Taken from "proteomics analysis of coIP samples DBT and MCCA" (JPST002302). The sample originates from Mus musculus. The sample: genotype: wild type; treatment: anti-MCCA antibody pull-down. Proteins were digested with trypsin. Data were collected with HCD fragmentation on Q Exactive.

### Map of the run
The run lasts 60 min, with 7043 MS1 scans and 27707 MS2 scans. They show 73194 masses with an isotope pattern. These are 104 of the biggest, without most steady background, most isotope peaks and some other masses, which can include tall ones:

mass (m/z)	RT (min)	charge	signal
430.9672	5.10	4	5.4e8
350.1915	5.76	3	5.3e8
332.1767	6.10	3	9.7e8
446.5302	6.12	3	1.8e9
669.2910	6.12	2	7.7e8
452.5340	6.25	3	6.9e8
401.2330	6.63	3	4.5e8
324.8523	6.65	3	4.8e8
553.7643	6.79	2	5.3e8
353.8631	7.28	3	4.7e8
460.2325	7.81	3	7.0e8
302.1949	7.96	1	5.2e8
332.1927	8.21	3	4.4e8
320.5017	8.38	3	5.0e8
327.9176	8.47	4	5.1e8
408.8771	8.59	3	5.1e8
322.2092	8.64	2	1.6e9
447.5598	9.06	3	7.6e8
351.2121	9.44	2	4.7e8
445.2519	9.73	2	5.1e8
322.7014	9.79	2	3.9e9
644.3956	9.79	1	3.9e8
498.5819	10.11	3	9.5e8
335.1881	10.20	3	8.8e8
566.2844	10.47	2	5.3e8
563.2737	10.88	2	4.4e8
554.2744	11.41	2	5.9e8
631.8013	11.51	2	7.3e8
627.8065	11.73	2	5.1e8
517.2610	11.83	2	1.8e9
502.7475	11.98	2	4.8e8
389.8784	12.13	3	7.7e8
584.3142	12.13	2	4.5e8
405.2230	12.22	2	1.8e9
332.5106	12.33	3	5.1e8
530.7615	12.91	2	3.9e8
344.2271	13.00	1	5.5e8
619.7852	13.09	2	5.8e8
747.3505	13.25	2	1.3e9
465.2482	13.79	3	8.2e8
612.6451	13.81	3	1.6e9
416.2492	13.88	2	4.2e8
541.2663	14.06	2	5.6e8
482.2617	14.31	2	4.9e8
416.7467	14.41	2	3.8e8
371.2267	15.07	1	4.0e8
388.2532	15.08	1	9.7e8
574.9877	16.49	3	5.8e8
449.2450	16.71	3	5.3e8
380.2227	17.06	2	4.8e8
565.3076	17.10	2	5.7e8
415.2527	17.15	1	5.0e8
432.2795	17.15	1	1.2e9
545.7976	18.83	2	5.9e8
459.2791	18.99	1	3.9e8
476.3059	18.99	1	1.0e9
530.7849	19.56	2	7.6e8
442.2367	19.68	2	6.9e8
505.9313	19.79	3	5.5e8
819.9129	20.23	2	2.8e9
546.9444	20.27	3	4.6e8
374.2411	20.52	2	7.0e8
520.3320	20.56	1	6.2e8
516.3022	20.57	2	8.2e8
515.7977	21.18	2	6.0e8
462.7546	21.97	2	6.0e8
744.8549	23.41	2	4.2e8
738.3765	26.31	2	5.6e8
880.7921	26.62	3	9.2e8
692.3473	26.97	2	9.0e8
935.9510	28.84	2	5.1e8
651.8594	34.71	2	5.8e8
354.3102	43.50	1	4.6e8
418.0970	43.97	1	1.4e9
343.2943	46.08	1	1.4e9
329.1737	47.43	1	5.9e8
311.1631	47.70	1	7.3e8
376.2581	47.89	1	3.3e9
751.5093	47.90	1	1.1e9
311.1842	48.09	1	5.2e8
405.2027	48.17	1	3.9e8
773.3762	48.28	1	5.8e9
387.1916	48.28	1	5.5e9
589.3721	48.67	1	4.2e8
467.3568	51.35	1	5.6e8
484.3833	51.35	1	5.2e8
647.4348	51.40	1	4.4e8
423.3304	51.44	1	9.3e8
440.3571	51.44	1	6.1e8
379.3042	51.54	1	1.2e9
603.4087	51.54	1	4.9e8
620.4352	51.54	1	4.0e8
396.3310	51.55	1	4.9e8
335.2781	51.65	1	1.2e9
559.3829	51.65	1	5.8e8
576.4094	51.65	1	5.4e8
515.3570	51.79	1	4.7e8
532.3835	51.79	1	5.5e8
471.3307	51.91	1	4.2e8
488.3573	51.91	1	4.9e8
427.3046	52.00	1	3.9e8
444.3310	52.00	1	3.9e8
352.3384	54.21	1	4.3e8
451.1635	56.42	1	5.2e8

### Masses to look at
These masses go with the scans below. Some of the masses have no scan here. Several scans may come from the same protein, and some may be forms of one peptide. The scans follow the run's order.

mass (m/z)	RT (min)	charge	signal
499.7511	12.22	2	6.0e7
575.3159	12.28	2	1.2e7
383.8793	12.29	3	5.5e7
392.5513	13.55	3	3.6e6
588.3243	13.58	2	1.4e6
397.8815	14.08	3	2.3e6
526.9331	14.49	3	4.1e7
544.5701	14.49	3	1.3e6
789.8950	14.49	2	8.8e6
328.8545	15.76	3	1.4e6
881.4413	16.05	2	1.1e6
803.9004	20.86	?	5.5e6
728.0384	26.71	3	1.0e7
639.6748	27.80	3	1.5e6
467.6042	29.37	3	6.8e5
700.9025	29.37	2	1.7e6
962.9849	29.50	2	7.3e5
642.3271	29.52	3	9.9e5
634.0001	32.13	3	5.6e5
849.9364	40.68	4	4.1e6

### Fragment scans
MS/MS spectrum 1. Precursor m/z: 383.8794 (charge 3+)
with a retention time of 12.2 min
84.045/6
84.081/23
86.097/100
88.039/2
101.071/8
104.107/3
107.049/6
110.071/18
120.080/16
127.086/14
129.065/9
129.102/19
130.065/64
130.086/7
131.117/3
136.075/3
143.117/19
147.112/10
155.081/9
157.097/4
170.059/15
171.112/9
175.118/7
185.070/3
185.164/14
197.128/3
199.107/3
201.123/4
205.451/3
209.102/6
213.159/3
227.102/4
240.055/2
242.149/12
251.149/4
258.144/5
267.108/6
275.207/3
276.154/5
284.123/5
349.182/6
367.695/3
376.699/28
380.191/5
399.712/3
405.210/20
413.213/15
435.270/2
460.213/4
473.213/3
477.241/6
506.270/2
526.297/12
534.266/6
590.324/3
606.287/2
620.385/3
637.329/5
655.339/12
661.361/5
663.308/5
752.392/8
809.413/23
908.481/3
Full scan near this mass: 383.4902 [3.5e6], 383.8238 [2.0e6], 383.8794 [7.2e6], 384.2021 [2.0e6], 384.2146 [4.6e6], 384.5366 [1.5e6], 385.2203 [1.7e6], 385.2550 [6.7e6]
Ions assigned: 147.112: y(1) +K, 276.154: y(2) +E, 413.213: y(3) +H, 526.297: y(4) +L, 655.339: y(5) +E, 752.392: y(6) +P, 376.699: y(6)(2+), 809.413: y(7) +G, 405.210: y(7)(2+), 908.481: y(8) +V, 129.065: b(2) +AG, 242.149: b(3) +L, 129.102: y(1)-H2O, 130.086: y(1)-NH3, 258.144: y(2)-H2O, 637.329: y(5)-H2O, 367.695: y(6)-H2O(2+), 101.071: a(2), 127.086: int. GP-CO, 143.117: int. GL-CO, 155.081: int. GP, 157.097: int. VG, 171.112: int. GL, 185.164: int. LV-CO, 199.107: int. PE-CO, 213.159: int. LV, 227.102: int. PE, 251.149: int. LH, 267.108: int. HE, 284.123: int. GPE, 380.191: int. ELH, 477.241: int. PELH, 606.287: int. PELHE, 84.045: imm(E-H2O), 84.081: imm(K-NH3), 86.097: imm(L/I), 110.071: imm(H)
Ranking:
1. AGLVGPELHEK (confident)
Protein: Plectin (Plec, Q9QXS1)

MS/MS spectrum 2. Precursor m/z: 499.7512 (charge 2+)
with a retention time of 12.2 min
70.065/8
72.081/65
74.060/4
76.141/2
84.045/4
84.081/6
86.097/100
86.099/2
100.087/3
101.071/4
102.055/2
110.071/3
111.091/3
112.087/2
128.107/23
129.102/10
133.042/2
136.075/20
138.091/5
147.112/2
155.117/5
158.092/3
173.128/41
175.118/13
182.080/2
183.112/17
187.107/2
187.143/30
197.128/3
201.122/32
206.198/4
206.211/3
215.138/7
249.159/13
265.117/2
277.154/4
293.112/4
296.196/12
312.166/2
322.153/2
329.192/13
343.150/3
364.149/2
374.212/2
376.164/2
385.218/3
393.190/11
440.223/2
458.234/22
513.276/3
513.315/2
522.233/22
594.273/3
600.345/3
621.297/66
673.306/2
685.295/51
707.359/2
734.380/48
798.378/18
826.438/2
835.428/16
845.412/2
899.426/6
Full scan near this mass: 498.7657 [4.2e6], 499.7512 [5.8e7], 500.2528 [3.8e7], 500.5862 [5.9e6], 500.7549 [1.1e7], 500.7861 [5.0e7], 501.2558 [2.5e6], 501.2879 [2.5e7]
Ions assigned: 175.118: y(1) +R, 322.153: y(2) +M[Oxidation], 393.190: y(3) +A, 522.233: y(4) +E, 685.295: y(5) +Y, 343.150: y(5)(2+), 798.378: y(6) +I, 899.426: y(7) +T, 201.122: b(2) +VT, 158.092: y(1)-NH3, 329.192: y(3)-CH4SO, 376.164: y(3)-NH3, 458.234: y(4)-CH4SO, 621.297: y(5)-CH4SO, 734.380: y(6)-CH4SO, 835.428: y(7)-CH4SO, 183.112: b(2)-H2O, 296.196: b(3)-H2O, 173.128: a(2), 187.143: int. TI-CO, 197.128: int. TI-H2O, 215.138: int. TI, 249.159: int. IY-CO, 265.117: int. YE-CO, 277.154: int. IY, 293.112: int. YE, 364.149: int. YEA, 72.081: imm(V), 74.060: imm(T), 84.045: imm(E-H2O), 86.097: imm(L/I), 102.055: imm(E), 112.087: imm(R-NH3), 136.075: imm(Y)
Ranking:
1. VTIYEAM[Oxidation]R (confident)
Protein: Plectin (Plec, Q9QXS1)

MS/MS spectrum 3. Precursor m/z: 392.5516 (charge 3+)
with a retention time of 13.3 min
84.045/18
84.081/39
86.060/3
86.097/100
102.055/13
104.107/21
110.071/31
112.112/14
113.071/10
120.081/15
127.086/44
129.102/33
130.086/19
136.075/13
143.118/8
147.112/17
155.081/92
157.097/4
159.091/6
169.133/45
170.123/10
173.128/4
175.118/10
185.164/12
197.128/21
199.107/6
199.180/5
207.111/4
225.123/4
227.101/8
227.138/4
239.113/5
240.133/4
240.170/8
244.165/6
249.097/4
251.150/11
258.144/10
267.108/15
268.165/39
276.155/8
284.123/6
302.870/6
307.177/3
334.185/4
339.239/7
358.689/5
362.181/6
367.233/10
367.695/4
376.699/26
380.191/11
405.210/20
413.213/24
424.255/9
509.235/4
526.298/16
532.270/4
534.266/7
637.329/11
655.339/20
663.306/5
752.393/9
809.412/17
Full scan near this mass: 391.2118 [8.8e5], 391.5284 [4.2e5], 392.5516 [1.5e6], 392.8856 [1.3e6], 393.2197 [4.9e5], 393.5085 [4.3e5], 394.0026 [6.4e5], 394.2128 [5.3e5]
Against scan 1, this peptide measures about 26.02 Da heavier. The peaks in common include scan 1's y(2), y(3), y(4), y(5), y(6), y(6)(2+), y(7) and y(7)(2+). Shifted by that mass: scan 1's b(2) to 155.081, b(3) to 268.165.
Ions assigned: 147.112: y(1) +K, 276.155: y(2) +E, 413.213: y(3) +H, 207.111: y(3)(2+), 526.298: y(4) +L, 655.339: y(5) +E, 752.393: y(6) +P, 376.699: y(6)(2+), 809.412: y(7) +G, 405.210: y(7)(2+), 155.081: b(2) +[Delta:H(2)C(2)]-AG, 268.165: b(3) +L, 367.233: b(4) +V, 424.255: b(5) +G, 129.102: y(1)-H2O, 130.086: y(1)-NH3, 258.144: y(2)-H2O, 637.329: y(5)-H2O, 367.695: y(6)-H2O(2+), 127.086: a(2), 240.170: a(3), 339.239: a(4), 157.097: int. VG, 199.107: int. PE-CO, 227.101: int. PE, 239.113: int. HE-CO, 249.097: int. HE-H2O, 251.150: int. LH, 267.108: int. HE, 284.123: int. GPE, 362.181: int. ELH-H2O, 380.191: int. ELH, 509.235: int. ELHE, 84.045: imm(E-H2O), 84.081: imm(K-NH3), 86.097: imm(L/I), 102.055: imm(E), 110.071: imm(H)
Ranking:
1. [Delta:H(2)C(2)]-AGLVGPELHEK (probable)
Protein: Plectin (Plec, Q9QXS1)

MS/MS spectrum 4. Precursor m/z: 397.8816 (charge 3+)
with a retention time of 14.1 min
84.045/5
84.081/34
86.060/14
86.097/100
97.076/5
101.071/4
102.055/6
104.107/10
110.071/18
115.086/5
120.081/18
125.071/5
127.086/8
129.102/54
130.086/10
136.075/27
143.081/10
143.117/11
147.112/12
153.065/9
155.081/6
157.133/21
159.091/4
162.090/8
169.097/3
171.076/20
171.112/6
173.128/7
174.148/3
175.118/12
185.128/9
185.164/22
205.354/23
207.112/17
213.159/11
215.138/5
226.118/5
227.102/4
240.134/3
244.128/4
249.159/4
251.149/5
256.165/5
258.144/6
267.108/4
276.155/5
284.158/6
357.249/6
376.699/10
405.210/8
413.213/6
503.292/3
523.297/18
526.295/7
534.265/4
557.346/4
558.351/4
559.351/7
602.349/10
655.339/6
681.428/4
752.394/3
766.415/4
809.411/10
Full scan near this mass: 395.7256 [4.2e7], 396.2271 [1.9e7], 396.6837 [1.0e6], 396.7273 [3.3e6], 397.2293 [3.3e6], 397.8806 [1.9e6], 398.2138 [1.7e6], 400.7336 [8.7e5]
Relative to scan 1, the neutral mass is about 42.01 Da heavier. The peaks in common include that scan's y(2), y(3), y(4), y(5), y(6), y(6)(2+), y(7) and y(7)(2+). Shifted by that mass: that scan's b(2) to 171.076, b(3) to 284.158.
Ions assigned: 147.112: y(1) +K, 276.155: y(2) +E, 413.213: y(3) +H, 207.112: y(3)(2+), 526.295: y(4) +L, 655.339: y(5) +E, 752.394: y(6) +P, 376.699: y(6)(2+), 809.411: y(7) +G, 405.210: y(7)(2+), 171.076: b(2) +[Acetyl]-AG, 284.158: b(3) +L, 129.102: y(1)-H2O, 130.086: y(1)-NH3, 258.144: y(2)-H2O, 153.065: b(2)-H2O, 86.060: a(1), 143.081: a(2), 256.165: a(3), 127.086: int. GP-CO, 143.117: int. GL-CO, 155.081: int. GP, 171.112: int. GL, 185.164: int. LV-CO, 213.159: int. LV, 227.102: int. PE, 251.149: int. LH, 267.108: int. HE, 84.045: imm(E-H2O), 84.081: imm(K-NH3), 86.097: imm(L/I), 102.055: imm(E), 110.071: imm(H)
Ranking:
1. [Acetyl]-AGLVGPELHEK (likely)
Protein: Plectin (Plec, Q9QXS1), if the peptide is right

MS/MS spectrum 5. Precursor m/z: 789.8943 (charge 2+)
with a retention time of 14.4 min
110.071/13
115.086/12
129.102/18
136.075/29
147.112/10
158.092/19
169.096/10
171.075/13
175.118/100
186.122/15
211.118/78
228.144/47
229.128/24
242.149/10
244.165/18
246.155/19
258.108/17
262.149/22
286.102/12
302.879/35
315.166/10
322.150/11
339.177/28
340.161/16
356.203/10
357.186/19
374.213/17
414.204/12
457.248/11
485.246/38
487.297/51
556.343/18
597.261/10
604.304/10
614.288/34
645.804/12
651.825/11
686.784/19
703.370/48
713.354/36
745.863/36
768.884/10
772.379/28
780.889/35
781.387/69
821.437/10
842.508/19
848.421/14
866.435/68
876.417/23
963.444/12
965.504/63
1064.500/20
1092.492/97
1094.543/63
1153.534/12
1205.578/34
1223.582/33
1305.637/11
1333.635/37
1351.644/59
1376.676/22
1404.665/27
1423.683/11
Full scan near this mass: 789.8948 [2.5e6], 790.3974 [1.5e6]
Ions assigned: 175.118: y(1) +R, 246.155: y(2) +A, 374.213: y(3) +Q, 487.297: y(4) +L, 703.370: y(6) +SE, 866.435: y(7) +Y, 965.504: y(8) +V, 1094.543: y(9) +E, 1223.582: y(10) +E, 1351.644: y(11) +Q, 228.144: b(2) +AR, 356.203: b(3) +Q, 485.246: b(4) +E, 614.288: b(5) +E, 713.354: b(6) +V, 876.417: b(7) +Y, 963.444: b(8) +S, 1092.492: b(9) +E, 1205.578: b(10) +L, 1333.635: b(11) +Q, 1404.665: b(12) +A, 158.092: y(1)-NH3, 229.128: y(2)-NH3, 848.421: y(7)-H2O, 745.863: y(12)-NH3(2+), 211.118: b(2)-NH3, 339.177: b(3)-NH3, 597.261: b(5)-NH3, 457.248: a(4), 1064.500: a(9), 1305.637: a(11), 1376.676: a(12), 780.889: parent-H2O(2+), 781.387: parent-NH3(2+), 242.149: int. LQ, 258.108: int. QE, 136.075: imm(Y)
Ranking:
1. ARQEEVYSELQAR (confident)
Protein: Plectin (Plec, Q9QXS1)

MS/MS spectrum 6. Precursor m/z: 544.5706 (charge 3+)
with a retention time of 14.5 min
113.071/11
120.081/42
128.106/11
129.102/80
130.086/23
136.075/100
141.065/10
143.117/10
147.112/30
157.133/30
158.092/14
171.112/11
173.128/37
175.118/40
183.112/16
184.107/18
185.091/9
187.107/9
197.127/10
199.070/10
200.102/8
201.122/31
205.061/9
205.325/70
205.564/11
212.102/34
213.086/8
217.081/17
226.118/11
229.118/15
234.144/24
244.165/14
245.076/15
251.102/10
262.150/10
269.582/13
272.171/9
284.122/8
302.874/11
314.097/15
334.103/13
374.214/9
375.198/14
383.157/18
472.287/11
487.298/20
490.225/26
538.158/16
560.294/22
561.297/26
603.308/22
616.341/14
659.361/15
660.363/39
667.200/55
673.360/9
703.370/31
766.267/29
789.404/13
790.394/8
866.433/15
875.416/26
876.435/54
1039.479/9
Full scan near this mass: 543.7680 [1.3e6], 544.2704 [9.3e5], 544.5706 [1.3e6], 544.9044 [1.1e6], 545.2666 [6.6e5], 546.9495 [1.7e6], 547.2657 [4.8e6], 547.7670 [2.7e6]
Compared with scan 5, this peptide measures about 52.92 Da heavier. Recurring here: scan 5's y(1), y(3), y(4), y(6) and y(7). Moved by the same mass: scan 5's b(4) to 538.158, b(5) to 667.200, b(6) to 766.267.
Ions assigned: 175.118: y(1) +R, 374.214: y(3) +QA, 487.298: y(4) +L, 616.341: y(5) +E, 703.370: y(6) +S, 866.433: y(7) +Y, 538.158: b(4), 269.582: b(4)(2+), 667.200: b(5) +E, 334.103: b(5)(2+), 766.267: b(6) +V, 158.092: y(1)-NH3, 136.075: imm(Y)
Ranking:
1. ARQEEVYSELQAR, carrying an iron(III) ion in place of three protons (+52.911 Da) at an undetermined site (probable)
Protein: Plectin (Plec, Q9QXS1)

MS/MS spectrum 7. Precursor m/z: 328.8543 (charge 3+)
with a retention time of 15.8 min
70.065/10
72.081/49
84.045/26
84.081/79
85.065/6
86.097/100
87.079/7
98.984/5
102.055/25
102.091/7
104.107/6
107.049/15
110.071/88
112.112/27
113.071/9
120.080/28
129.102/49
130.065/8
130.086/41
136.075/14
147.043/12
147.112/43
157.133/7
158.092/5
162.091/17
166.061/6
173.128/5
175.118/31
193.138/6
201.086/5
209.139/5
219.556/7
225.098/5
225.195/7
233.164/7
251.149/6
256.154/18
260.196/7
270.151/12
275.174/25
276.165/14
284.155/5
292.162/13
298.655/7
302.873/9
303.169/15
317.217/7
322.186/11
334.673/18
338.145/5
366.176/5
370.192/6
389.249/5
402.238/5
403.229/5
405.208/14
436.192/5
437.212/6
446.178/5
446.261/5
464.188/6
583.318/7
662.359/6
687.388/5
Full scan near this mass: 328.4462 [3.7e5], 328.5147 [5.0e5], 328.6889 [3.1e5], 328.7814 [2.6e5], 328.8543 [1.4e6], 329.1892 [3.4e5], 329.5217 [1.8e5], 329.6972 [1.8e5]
Ions assigned: 147.112: y(1) +K, 317.217: y(3) +AV, 446.261: y(4) +E, 583.318: y(5) +H, 292.162: y(5)(2+), 303.169: b(2) +[Delta:H(2)C(2)]-LY, 402.238: b(3) +V, 270.151: b(4)(2+) +H, 334.673: b(5)(2+) +E, 370.192: b(6)(2+) +A, 129.102: y(1)-H2O, 130.086: y(1)-NH3, 112.112: a(1), 275.174: a(2), 201.086: int. EA, 338.145: int. HEA, 366.176: int. VHE, 437.212: int. VHEA, 72.081: imm(V), 84.045: imm(E-H2O), 84.081: imm(K-NH3), 86.097: imm(L/I), 102.055: imm(E), 110.071: imm(H), 136.075: imm(Y)
Ranking:
1. [Delta:H(2)C(2)]-LYVHEAVK (probable)
Protein: Plectin (Plec, Q9QXS1)

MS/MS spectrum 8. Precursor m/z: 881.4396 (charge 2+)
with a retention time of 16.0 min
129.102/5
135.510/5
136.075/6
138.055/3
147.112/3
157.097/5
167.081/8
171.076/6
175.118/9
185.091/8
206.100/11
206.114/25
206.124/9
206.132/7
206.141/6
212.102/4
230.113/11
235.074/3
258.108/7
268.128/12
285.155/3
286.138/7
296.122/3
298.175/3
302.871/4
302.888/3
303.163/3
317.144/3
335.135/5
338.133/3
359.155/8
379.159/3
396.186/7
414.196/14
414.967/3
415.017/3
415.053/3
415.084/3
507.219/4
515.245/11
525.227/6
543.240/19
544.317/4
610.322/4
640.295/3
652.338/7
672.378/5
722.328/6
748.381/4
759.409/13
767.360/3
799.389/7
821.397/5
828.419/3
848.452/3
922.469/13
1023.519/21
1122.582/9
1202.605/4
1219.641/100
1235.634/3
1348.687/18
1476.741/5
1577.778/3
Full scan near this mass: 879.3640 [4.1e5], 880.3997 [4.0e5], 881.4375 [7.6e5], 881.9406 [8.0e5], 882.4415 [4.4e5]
Ions assigned: 175.118: y(1) +R, 544.317: y(4) +LQQ, 672.378: y(5) +Q, 759.409: y(6) +S, 922.469: y(7) +Y, 1023.519: y(8) +T, 1122.582: y(9) +V, 1219.641: y(10) +P, 610.322: y(10)(2+), 1348.687: y(11) +E, 1476.741: y(12) +Q, 1577.778: y(13) +T, 185.091: b(2) +PS, 286.138: b(3) +T, 414.196: b(4) +Q, 543.240: b(5) +E, 640.295: b(6) +P, 1202.605: y(10)-NH3, 167.081: b(2)-H2O, 268.128: b(3)-H2O, 396.186: b(4)-H2O, 525.227: b(5)-H2O, 722.328: b(7)-NH3, 157.097: a(2), 515.245: a(5), 212.102: int. TQ-H2O, 230.113: int. TQ, 258.108: int. QE, 298.175: int. PVT, 317.144: int. STQ, 359.155: int. TQE, 379.159: int. YSQ, 136.075: imm(Y)
Ranking:
1. PSTQEPVTYSQLQQR (confident)
Protein: Plectin (Plec, Q9QXS1)

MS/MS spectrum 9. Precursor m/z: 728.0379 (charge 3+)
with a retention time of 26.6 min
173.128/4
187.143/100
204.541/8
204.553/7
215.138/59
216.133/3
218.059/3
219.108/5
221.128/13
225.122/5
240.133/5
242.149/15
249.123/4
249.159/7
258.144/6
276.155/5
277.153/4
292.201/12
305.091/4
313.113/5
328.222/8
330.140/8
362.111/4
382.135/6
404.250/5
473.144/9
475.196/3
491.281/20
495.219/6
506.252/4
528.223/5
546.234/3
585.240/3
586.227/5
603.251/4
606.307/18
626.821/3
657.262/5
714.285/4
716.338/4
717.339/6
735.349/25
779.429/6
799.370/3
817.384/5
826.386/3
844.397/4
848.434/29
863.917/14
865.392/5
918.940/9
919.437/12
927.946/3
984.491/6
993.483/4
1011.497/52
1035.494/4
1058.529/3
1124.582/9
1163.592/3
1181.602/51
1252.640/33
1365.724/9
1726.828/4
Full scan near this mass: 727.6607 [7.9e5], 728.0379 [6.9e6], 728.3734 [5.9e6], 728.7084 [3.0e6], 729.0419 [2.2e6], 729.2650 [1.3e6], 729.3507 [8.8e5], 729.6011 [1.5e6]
Ions assigned: 276.155: y(2) +EK, 404.250: y(3) +K, 491.281: y(4) +S, 606.307: y(5) +D, 735.349: y(6) +E, 848.434: y(7) +L, 1011.497: y(8) +Y, 506.252: y(8)(2+), 1124.582: y(9) +I, 1181.602: y(10) +G, 1252.640: y(11) +A, 626.821: y(11)(2+), 1365.724: y(12) +L, 1726.828: y(16), 863.917: y(16)(2+), 927.946: y(17)(2+) +Q, 984.491: y(18)(2+) +L, 215.138: b(2) +TL, 328.222: b(3) +L, 817.384: b(8), 1058.529: b(11) +LAG, 258.144: y(2)-H2O, 717.339: y(6)-H2O, 993.483: y(8)-H2O, 1163.592: y(10)-H2O, 918.940: y(17)-H2O(2+), 919.437: y(17)-NH3(2+), 799.370: b(8)-H2O, 187.143: a(2), 216.133: int. SK, 218.059: int. GC[Carbamidomethyl], 242.149: int. LQ, 249.159: int. IY-CO, 277.153: int. IY, 305.091: int. SGC[Carbamidomethyl], 330.140: int. QGSG, 362.111: int. GSGC[Carbamidomethyl]
Ranking:
1. TLLQGSGC[Carbamidomethyl]LAGIYLEDSKEK (confident)
Protein: Plectin (Plec, Q9QXS1)

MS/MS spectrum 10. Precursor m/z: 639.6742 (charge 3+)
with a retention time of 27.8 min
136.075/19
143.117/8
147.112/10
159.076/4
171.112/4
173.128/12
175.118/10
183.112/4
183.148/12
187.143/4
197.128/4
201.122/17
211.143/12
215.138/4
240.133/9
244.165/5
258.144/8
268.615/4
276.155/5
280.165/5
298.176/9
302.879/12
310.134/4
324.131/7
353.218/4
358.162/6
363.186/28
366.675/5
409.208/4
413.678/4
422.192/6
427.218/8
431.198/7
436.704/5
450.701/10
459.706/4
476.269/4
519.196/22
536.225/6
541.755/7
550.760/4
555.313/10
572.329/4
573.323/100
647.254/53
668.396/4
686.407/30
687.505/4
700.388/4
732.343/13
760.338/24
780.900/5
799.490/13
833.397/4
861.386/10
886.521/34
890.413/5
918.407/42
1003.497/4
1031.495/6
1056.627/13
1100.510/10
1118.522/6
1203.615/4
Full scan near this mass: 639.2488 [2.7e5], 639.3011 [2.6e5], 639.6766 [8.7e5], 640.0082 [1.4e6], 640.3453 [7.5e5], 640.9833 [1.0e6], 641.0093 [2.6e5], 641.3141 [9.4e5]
Ions assigned: 147.112: y(1) +K, 276.155: y(2) +E, 363.186: y(3) +S, 476.269: y(4) +L, 573.323: y(5) +P, 686.407: y(6) +L, 799.490: y(7) +L, 886.521: y(8) +S, 1056.627: y(10) +GL, 519.196: b(4), 647.254: b(5) +Q, 324.131: b(5)(2+), 760.338: b(6) +L, 861.386: b(7) +T, 431.198: b(7)(2+), 918.407: b(8) +G, 459.706: b(8)(2+), 1031.495: b(9) +L, 1118.522: b(10) +S, 258.144: y(2)-H2O, 555.313: y(5)-H2O, 668.396: y(6)-H2O, 422.192: b(7)-H2O(2+), 450.701: b(8)-H2O(2+), 1100.510: b(10)-H2O, 550.760: b(10)-H2O(2+), 732.343: a(6), 890.413: a(8), 1003.497: a(9), 143.117: int. GL-CO, 159.076: int. TG, 171.112: int. GL, 173.128: int. LS-CO, 183.112: int. LS-H2O, 183.148: int. LP-CO, 187.143: int. LT-CO, 197.128: int. LT-H2O, 201.122: int. LS, 211.143: int. LP, 215.138: int. LT, 280.165: int. PLS-H2O, 298.176: int. PLS, 427.218: int. PLSE
Ranking:
1. C[Carbamidomethyl]RSDQLTGLSLLPLSEK (confident)
Protein: Plectin (Plec, Q9QXS1)

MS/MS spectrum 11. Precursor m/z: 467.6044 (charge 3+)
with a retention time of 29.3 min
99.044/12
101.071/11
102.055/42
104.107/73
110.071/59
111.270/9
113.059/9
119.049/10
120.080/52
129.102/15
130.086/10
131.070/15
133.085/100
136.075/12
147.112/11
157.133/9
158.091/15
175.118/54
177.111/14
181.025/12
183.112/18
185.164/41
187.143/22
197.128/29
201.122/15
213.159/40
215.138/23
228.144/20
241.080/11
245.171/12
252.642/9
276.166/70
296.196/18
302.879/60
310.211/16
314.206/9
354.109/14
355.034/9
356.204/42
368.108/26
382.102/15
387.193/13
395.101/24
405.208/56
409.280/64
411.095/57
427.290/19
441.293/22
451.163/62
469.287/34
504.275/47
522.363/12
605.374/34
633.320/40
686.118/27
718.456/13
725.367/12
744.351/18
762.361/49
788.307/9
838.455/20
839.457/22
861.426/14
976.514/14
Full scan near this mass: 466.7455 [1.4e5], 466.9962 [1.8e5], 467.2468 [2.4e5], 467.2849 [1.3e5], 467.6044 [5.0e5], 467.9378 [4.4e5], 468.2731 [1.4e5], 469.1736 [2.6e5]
Ions assigned: 175.118: y(1) +R, 276.166: y(2) +T, 405.208: y(3) +E, 504.275: y(4) +V, 252.642: y(4)(2+), 633.320: y(5) +E, 762.361: y(6) +E, 861.426: y(7) +V, 213.159: b(2) +IV, 427.290: b(4) +IT, 158.091: y(1)-NH3, 387.193: y(3)-H2O, 744.351: y(6)-H2O, 409.280: b(4)-H2O, 522.363: b(5)-H2O, 185.164: a(2), 296.196: int. VIT-H2O, 314.206: int. VIT, 102.055: imm(E)
Ranking:
1. IVITIVEEVETR (confident)
Protein: Plectin (Plec, Q9QXS1)

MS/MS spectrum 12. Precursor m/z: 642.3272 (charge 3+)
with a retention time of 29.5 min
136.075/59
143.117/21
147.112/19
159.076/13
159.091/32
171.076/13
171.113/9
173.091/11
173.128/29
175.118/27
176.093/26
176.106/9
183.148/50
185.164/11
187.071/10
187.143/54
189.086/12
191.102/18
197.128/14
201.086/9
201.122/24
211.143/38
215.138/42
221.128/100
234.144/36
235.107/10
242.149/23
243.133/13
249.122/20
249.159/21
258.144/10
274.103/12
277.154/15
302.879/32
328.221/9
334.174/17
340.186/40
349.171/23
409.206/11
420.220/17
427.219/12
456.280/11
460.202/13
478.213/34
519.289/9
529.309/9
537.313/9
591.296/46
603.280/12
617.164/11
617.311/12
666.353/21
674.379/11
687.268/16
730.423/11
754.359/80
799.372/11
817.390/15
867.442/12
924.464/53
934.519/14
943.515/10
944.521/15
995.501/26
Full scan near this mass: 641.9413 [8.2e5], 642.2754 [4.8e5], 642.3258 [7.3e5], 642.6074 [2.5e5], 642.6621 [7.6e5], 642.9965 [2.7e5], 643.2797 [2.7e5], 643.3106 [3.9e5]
Compared with scan 9, the neutral mass is about 257.13 Da lighter. Recurring here: scan 9's b(2), b(3) and b(8). Shifted by that mass: that scan's y(3) to 147.112 (y(1) here), y(4) to 234.144 (y(2) here), y(5) to 349.171 (y(3) here), y(6) to 478.213 (y(4) here), y(7) to 591.296 (y(5) here).
Ions assigned: 147.112: y(1) +K, 234.144: y(2) +S, 349.171: y(3) +D, 478.213: y(4) +E, 591.296: y(5) +L, 754.359: y(6) +Y, 867.442: y(7) +I, 924.464: y(8) +G, 995.501: y(9) +A, 799.372: y(15)(2+), 215.138: b(2) +TL, 328.221: b(3) +L, 456.280: b(4) +Q, 817.390: b(8), 460.202: y(4)-H2O, 197.128: b(2)-H2O, 187.143: a(2), 242.149: int. LAG, 334.174: int. GIY, 136.075: imm(Y)
Ranking:
1. TLLQGSGC[Carbamidomethyl]LAGIYLEDSK (confident)
Protein: Plectin (Plec, Q9QXS1)

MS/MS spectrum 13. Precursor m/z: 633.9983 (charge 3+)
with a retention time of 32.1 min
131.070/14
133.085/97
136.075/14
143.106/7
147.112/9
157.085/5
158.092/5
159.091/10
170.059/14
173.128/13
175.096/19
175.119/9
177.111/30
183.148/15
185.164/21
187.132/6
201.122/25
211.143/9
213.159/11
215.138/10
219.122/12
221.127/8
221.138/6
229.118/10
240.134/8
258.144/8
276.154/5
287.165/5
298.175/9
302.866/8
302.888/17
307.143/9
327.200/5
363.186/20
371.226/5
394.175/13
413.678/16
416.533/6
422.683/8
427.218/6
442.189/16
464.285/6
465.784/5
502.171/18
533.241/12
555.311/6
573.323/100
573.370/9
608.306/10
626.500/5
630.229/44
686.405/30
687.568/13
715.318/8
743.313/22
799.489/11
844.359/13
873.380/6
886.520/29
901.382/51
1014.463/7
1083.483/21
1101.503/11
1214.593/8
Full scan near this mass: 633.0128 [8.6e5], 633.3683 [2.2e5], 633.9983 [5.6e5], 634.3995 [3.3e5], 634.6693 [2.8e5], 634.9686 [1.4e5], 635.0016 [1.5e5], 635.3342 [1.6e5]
Compared with scan 10, this peptide measures about 17.03 Da lighter. The peaks in common include that scan's y(1), y(2), y(3), y(5), y(6), y(7) and y(8). Moved by the same mass, divided by the ion's charge: scan 10's b(4) to 502.171, b(5) to 630.229, b(6) to 743.313, b(7) to 844.359, b(7)(2+) to 422.683.
Ions assigned: 147.112: y(1) +K, 276.154: y(2) +E, 363.186: y(3) +S, 573.323: y(5) +PL, 287.165: y(5)(2+), 686.405: y(6) +L, 799.489: y(7) +L, 886.520: y(8) +S, 502.171: b(4), 630.229: b(5) +Q, 743.313: b(6) +L, 844.359: b(7) +T, 422.683: b(7)(2+), 901.382: b(8) +G, 1014.463: b(9) +L, 1101.503: b(10) +S, 258.144: y(2)-H2O, 555.311: y(5)-H2O, 413.678: b(7)-H2O(2+), 442.189: b(8)-H2O(2+), 1083.483: b(10)-H2O, 715.318: a(6), 873.380: a(8), 173.128: int. LS-CO, 183.148: int. LP-CO, 201.122: int. LS, 211.143: int. LP, 215.138: int. LT, 298.175: int. PLS, 371.226: int. GLSL, 427.218: int. PLSE
Ranking:
1. C[Pyro-carbamidomethyl]RSDQLTGLSLLPLSEK (likely)
Protein: Plectin (Plec, Q9QXS1), if the peptide is right

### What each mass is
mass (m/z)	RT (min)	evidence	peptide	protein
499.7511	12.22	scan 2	VTIYEAM[Oxidation]R	Plec
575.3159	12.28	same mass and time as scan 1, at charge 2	AGLVGPELHEK	Plec
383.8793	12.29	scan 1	AGLVGPELHEK	Plec
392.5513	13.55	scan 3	[Delta:H(2)C(2)]-AGLVGPELHEK	Plec
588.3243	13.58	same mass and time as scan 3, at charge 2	[Delta:H(2)C(2)]-AGLVGPELHEK	Plec
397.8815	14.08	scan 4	[Acetyl]-AGLVGPELHEK (uncertain)	Plec, if the peptide is right
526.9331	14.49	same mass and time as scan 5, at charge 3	ARQEEVYSELQAR	Plec
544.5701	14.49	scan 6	ARQEEVYSELQAR and an iron(III) ion in place of three protons (+52.911 Da), position not fixed by the fragments	Plec
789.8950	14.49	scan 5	ARQEEVYSELQAR	Plec
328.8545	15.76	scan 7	[Delta:H(2)C(2)]-LYVHEAVK	Plec
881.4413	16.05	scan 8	PSTQEPVTYSQLQQR	Plec
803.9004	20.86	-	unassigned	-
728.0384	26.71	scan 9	TLLQGSGC[Carbamidomethyl]LAGIYLEDSKEK	Plec
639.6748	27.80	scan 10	C[Carbamidomethyl]RSDQLTGLSLLPLSEK	Plec
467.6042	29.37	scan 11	IVITIVEEVETR	Plec
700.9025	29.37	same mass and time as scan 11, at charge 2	IVITIVEEVETR	Plec
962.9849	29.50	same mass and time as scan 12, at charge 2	TLLQGSGC[Carbamidomethyl]LAGIYLEDSK	Plec
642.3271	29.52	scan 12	TLLQGSGC[Carbamidomethyl]LAGIYLEDSK	Plec
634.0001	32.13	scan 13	C[Pyro-carbamidomethyl]RSDQLTGLSLLPLSEK (uncertain)	Plec, if the peptide is right
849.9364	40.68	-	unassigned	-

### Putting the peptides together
- Scans 1, 2, 3, 5, 6, 7, 8, 9, 10, 11 and 12: 9 peptides of Plectin (Plec, Q9QXS1). These scans cover residues 3228-3238, 3328-3359, 3363-3375, 3431-3442, 3493-3520 and 3551-3558 of its 4691 residues. Scans 4 and 13 may belong here too.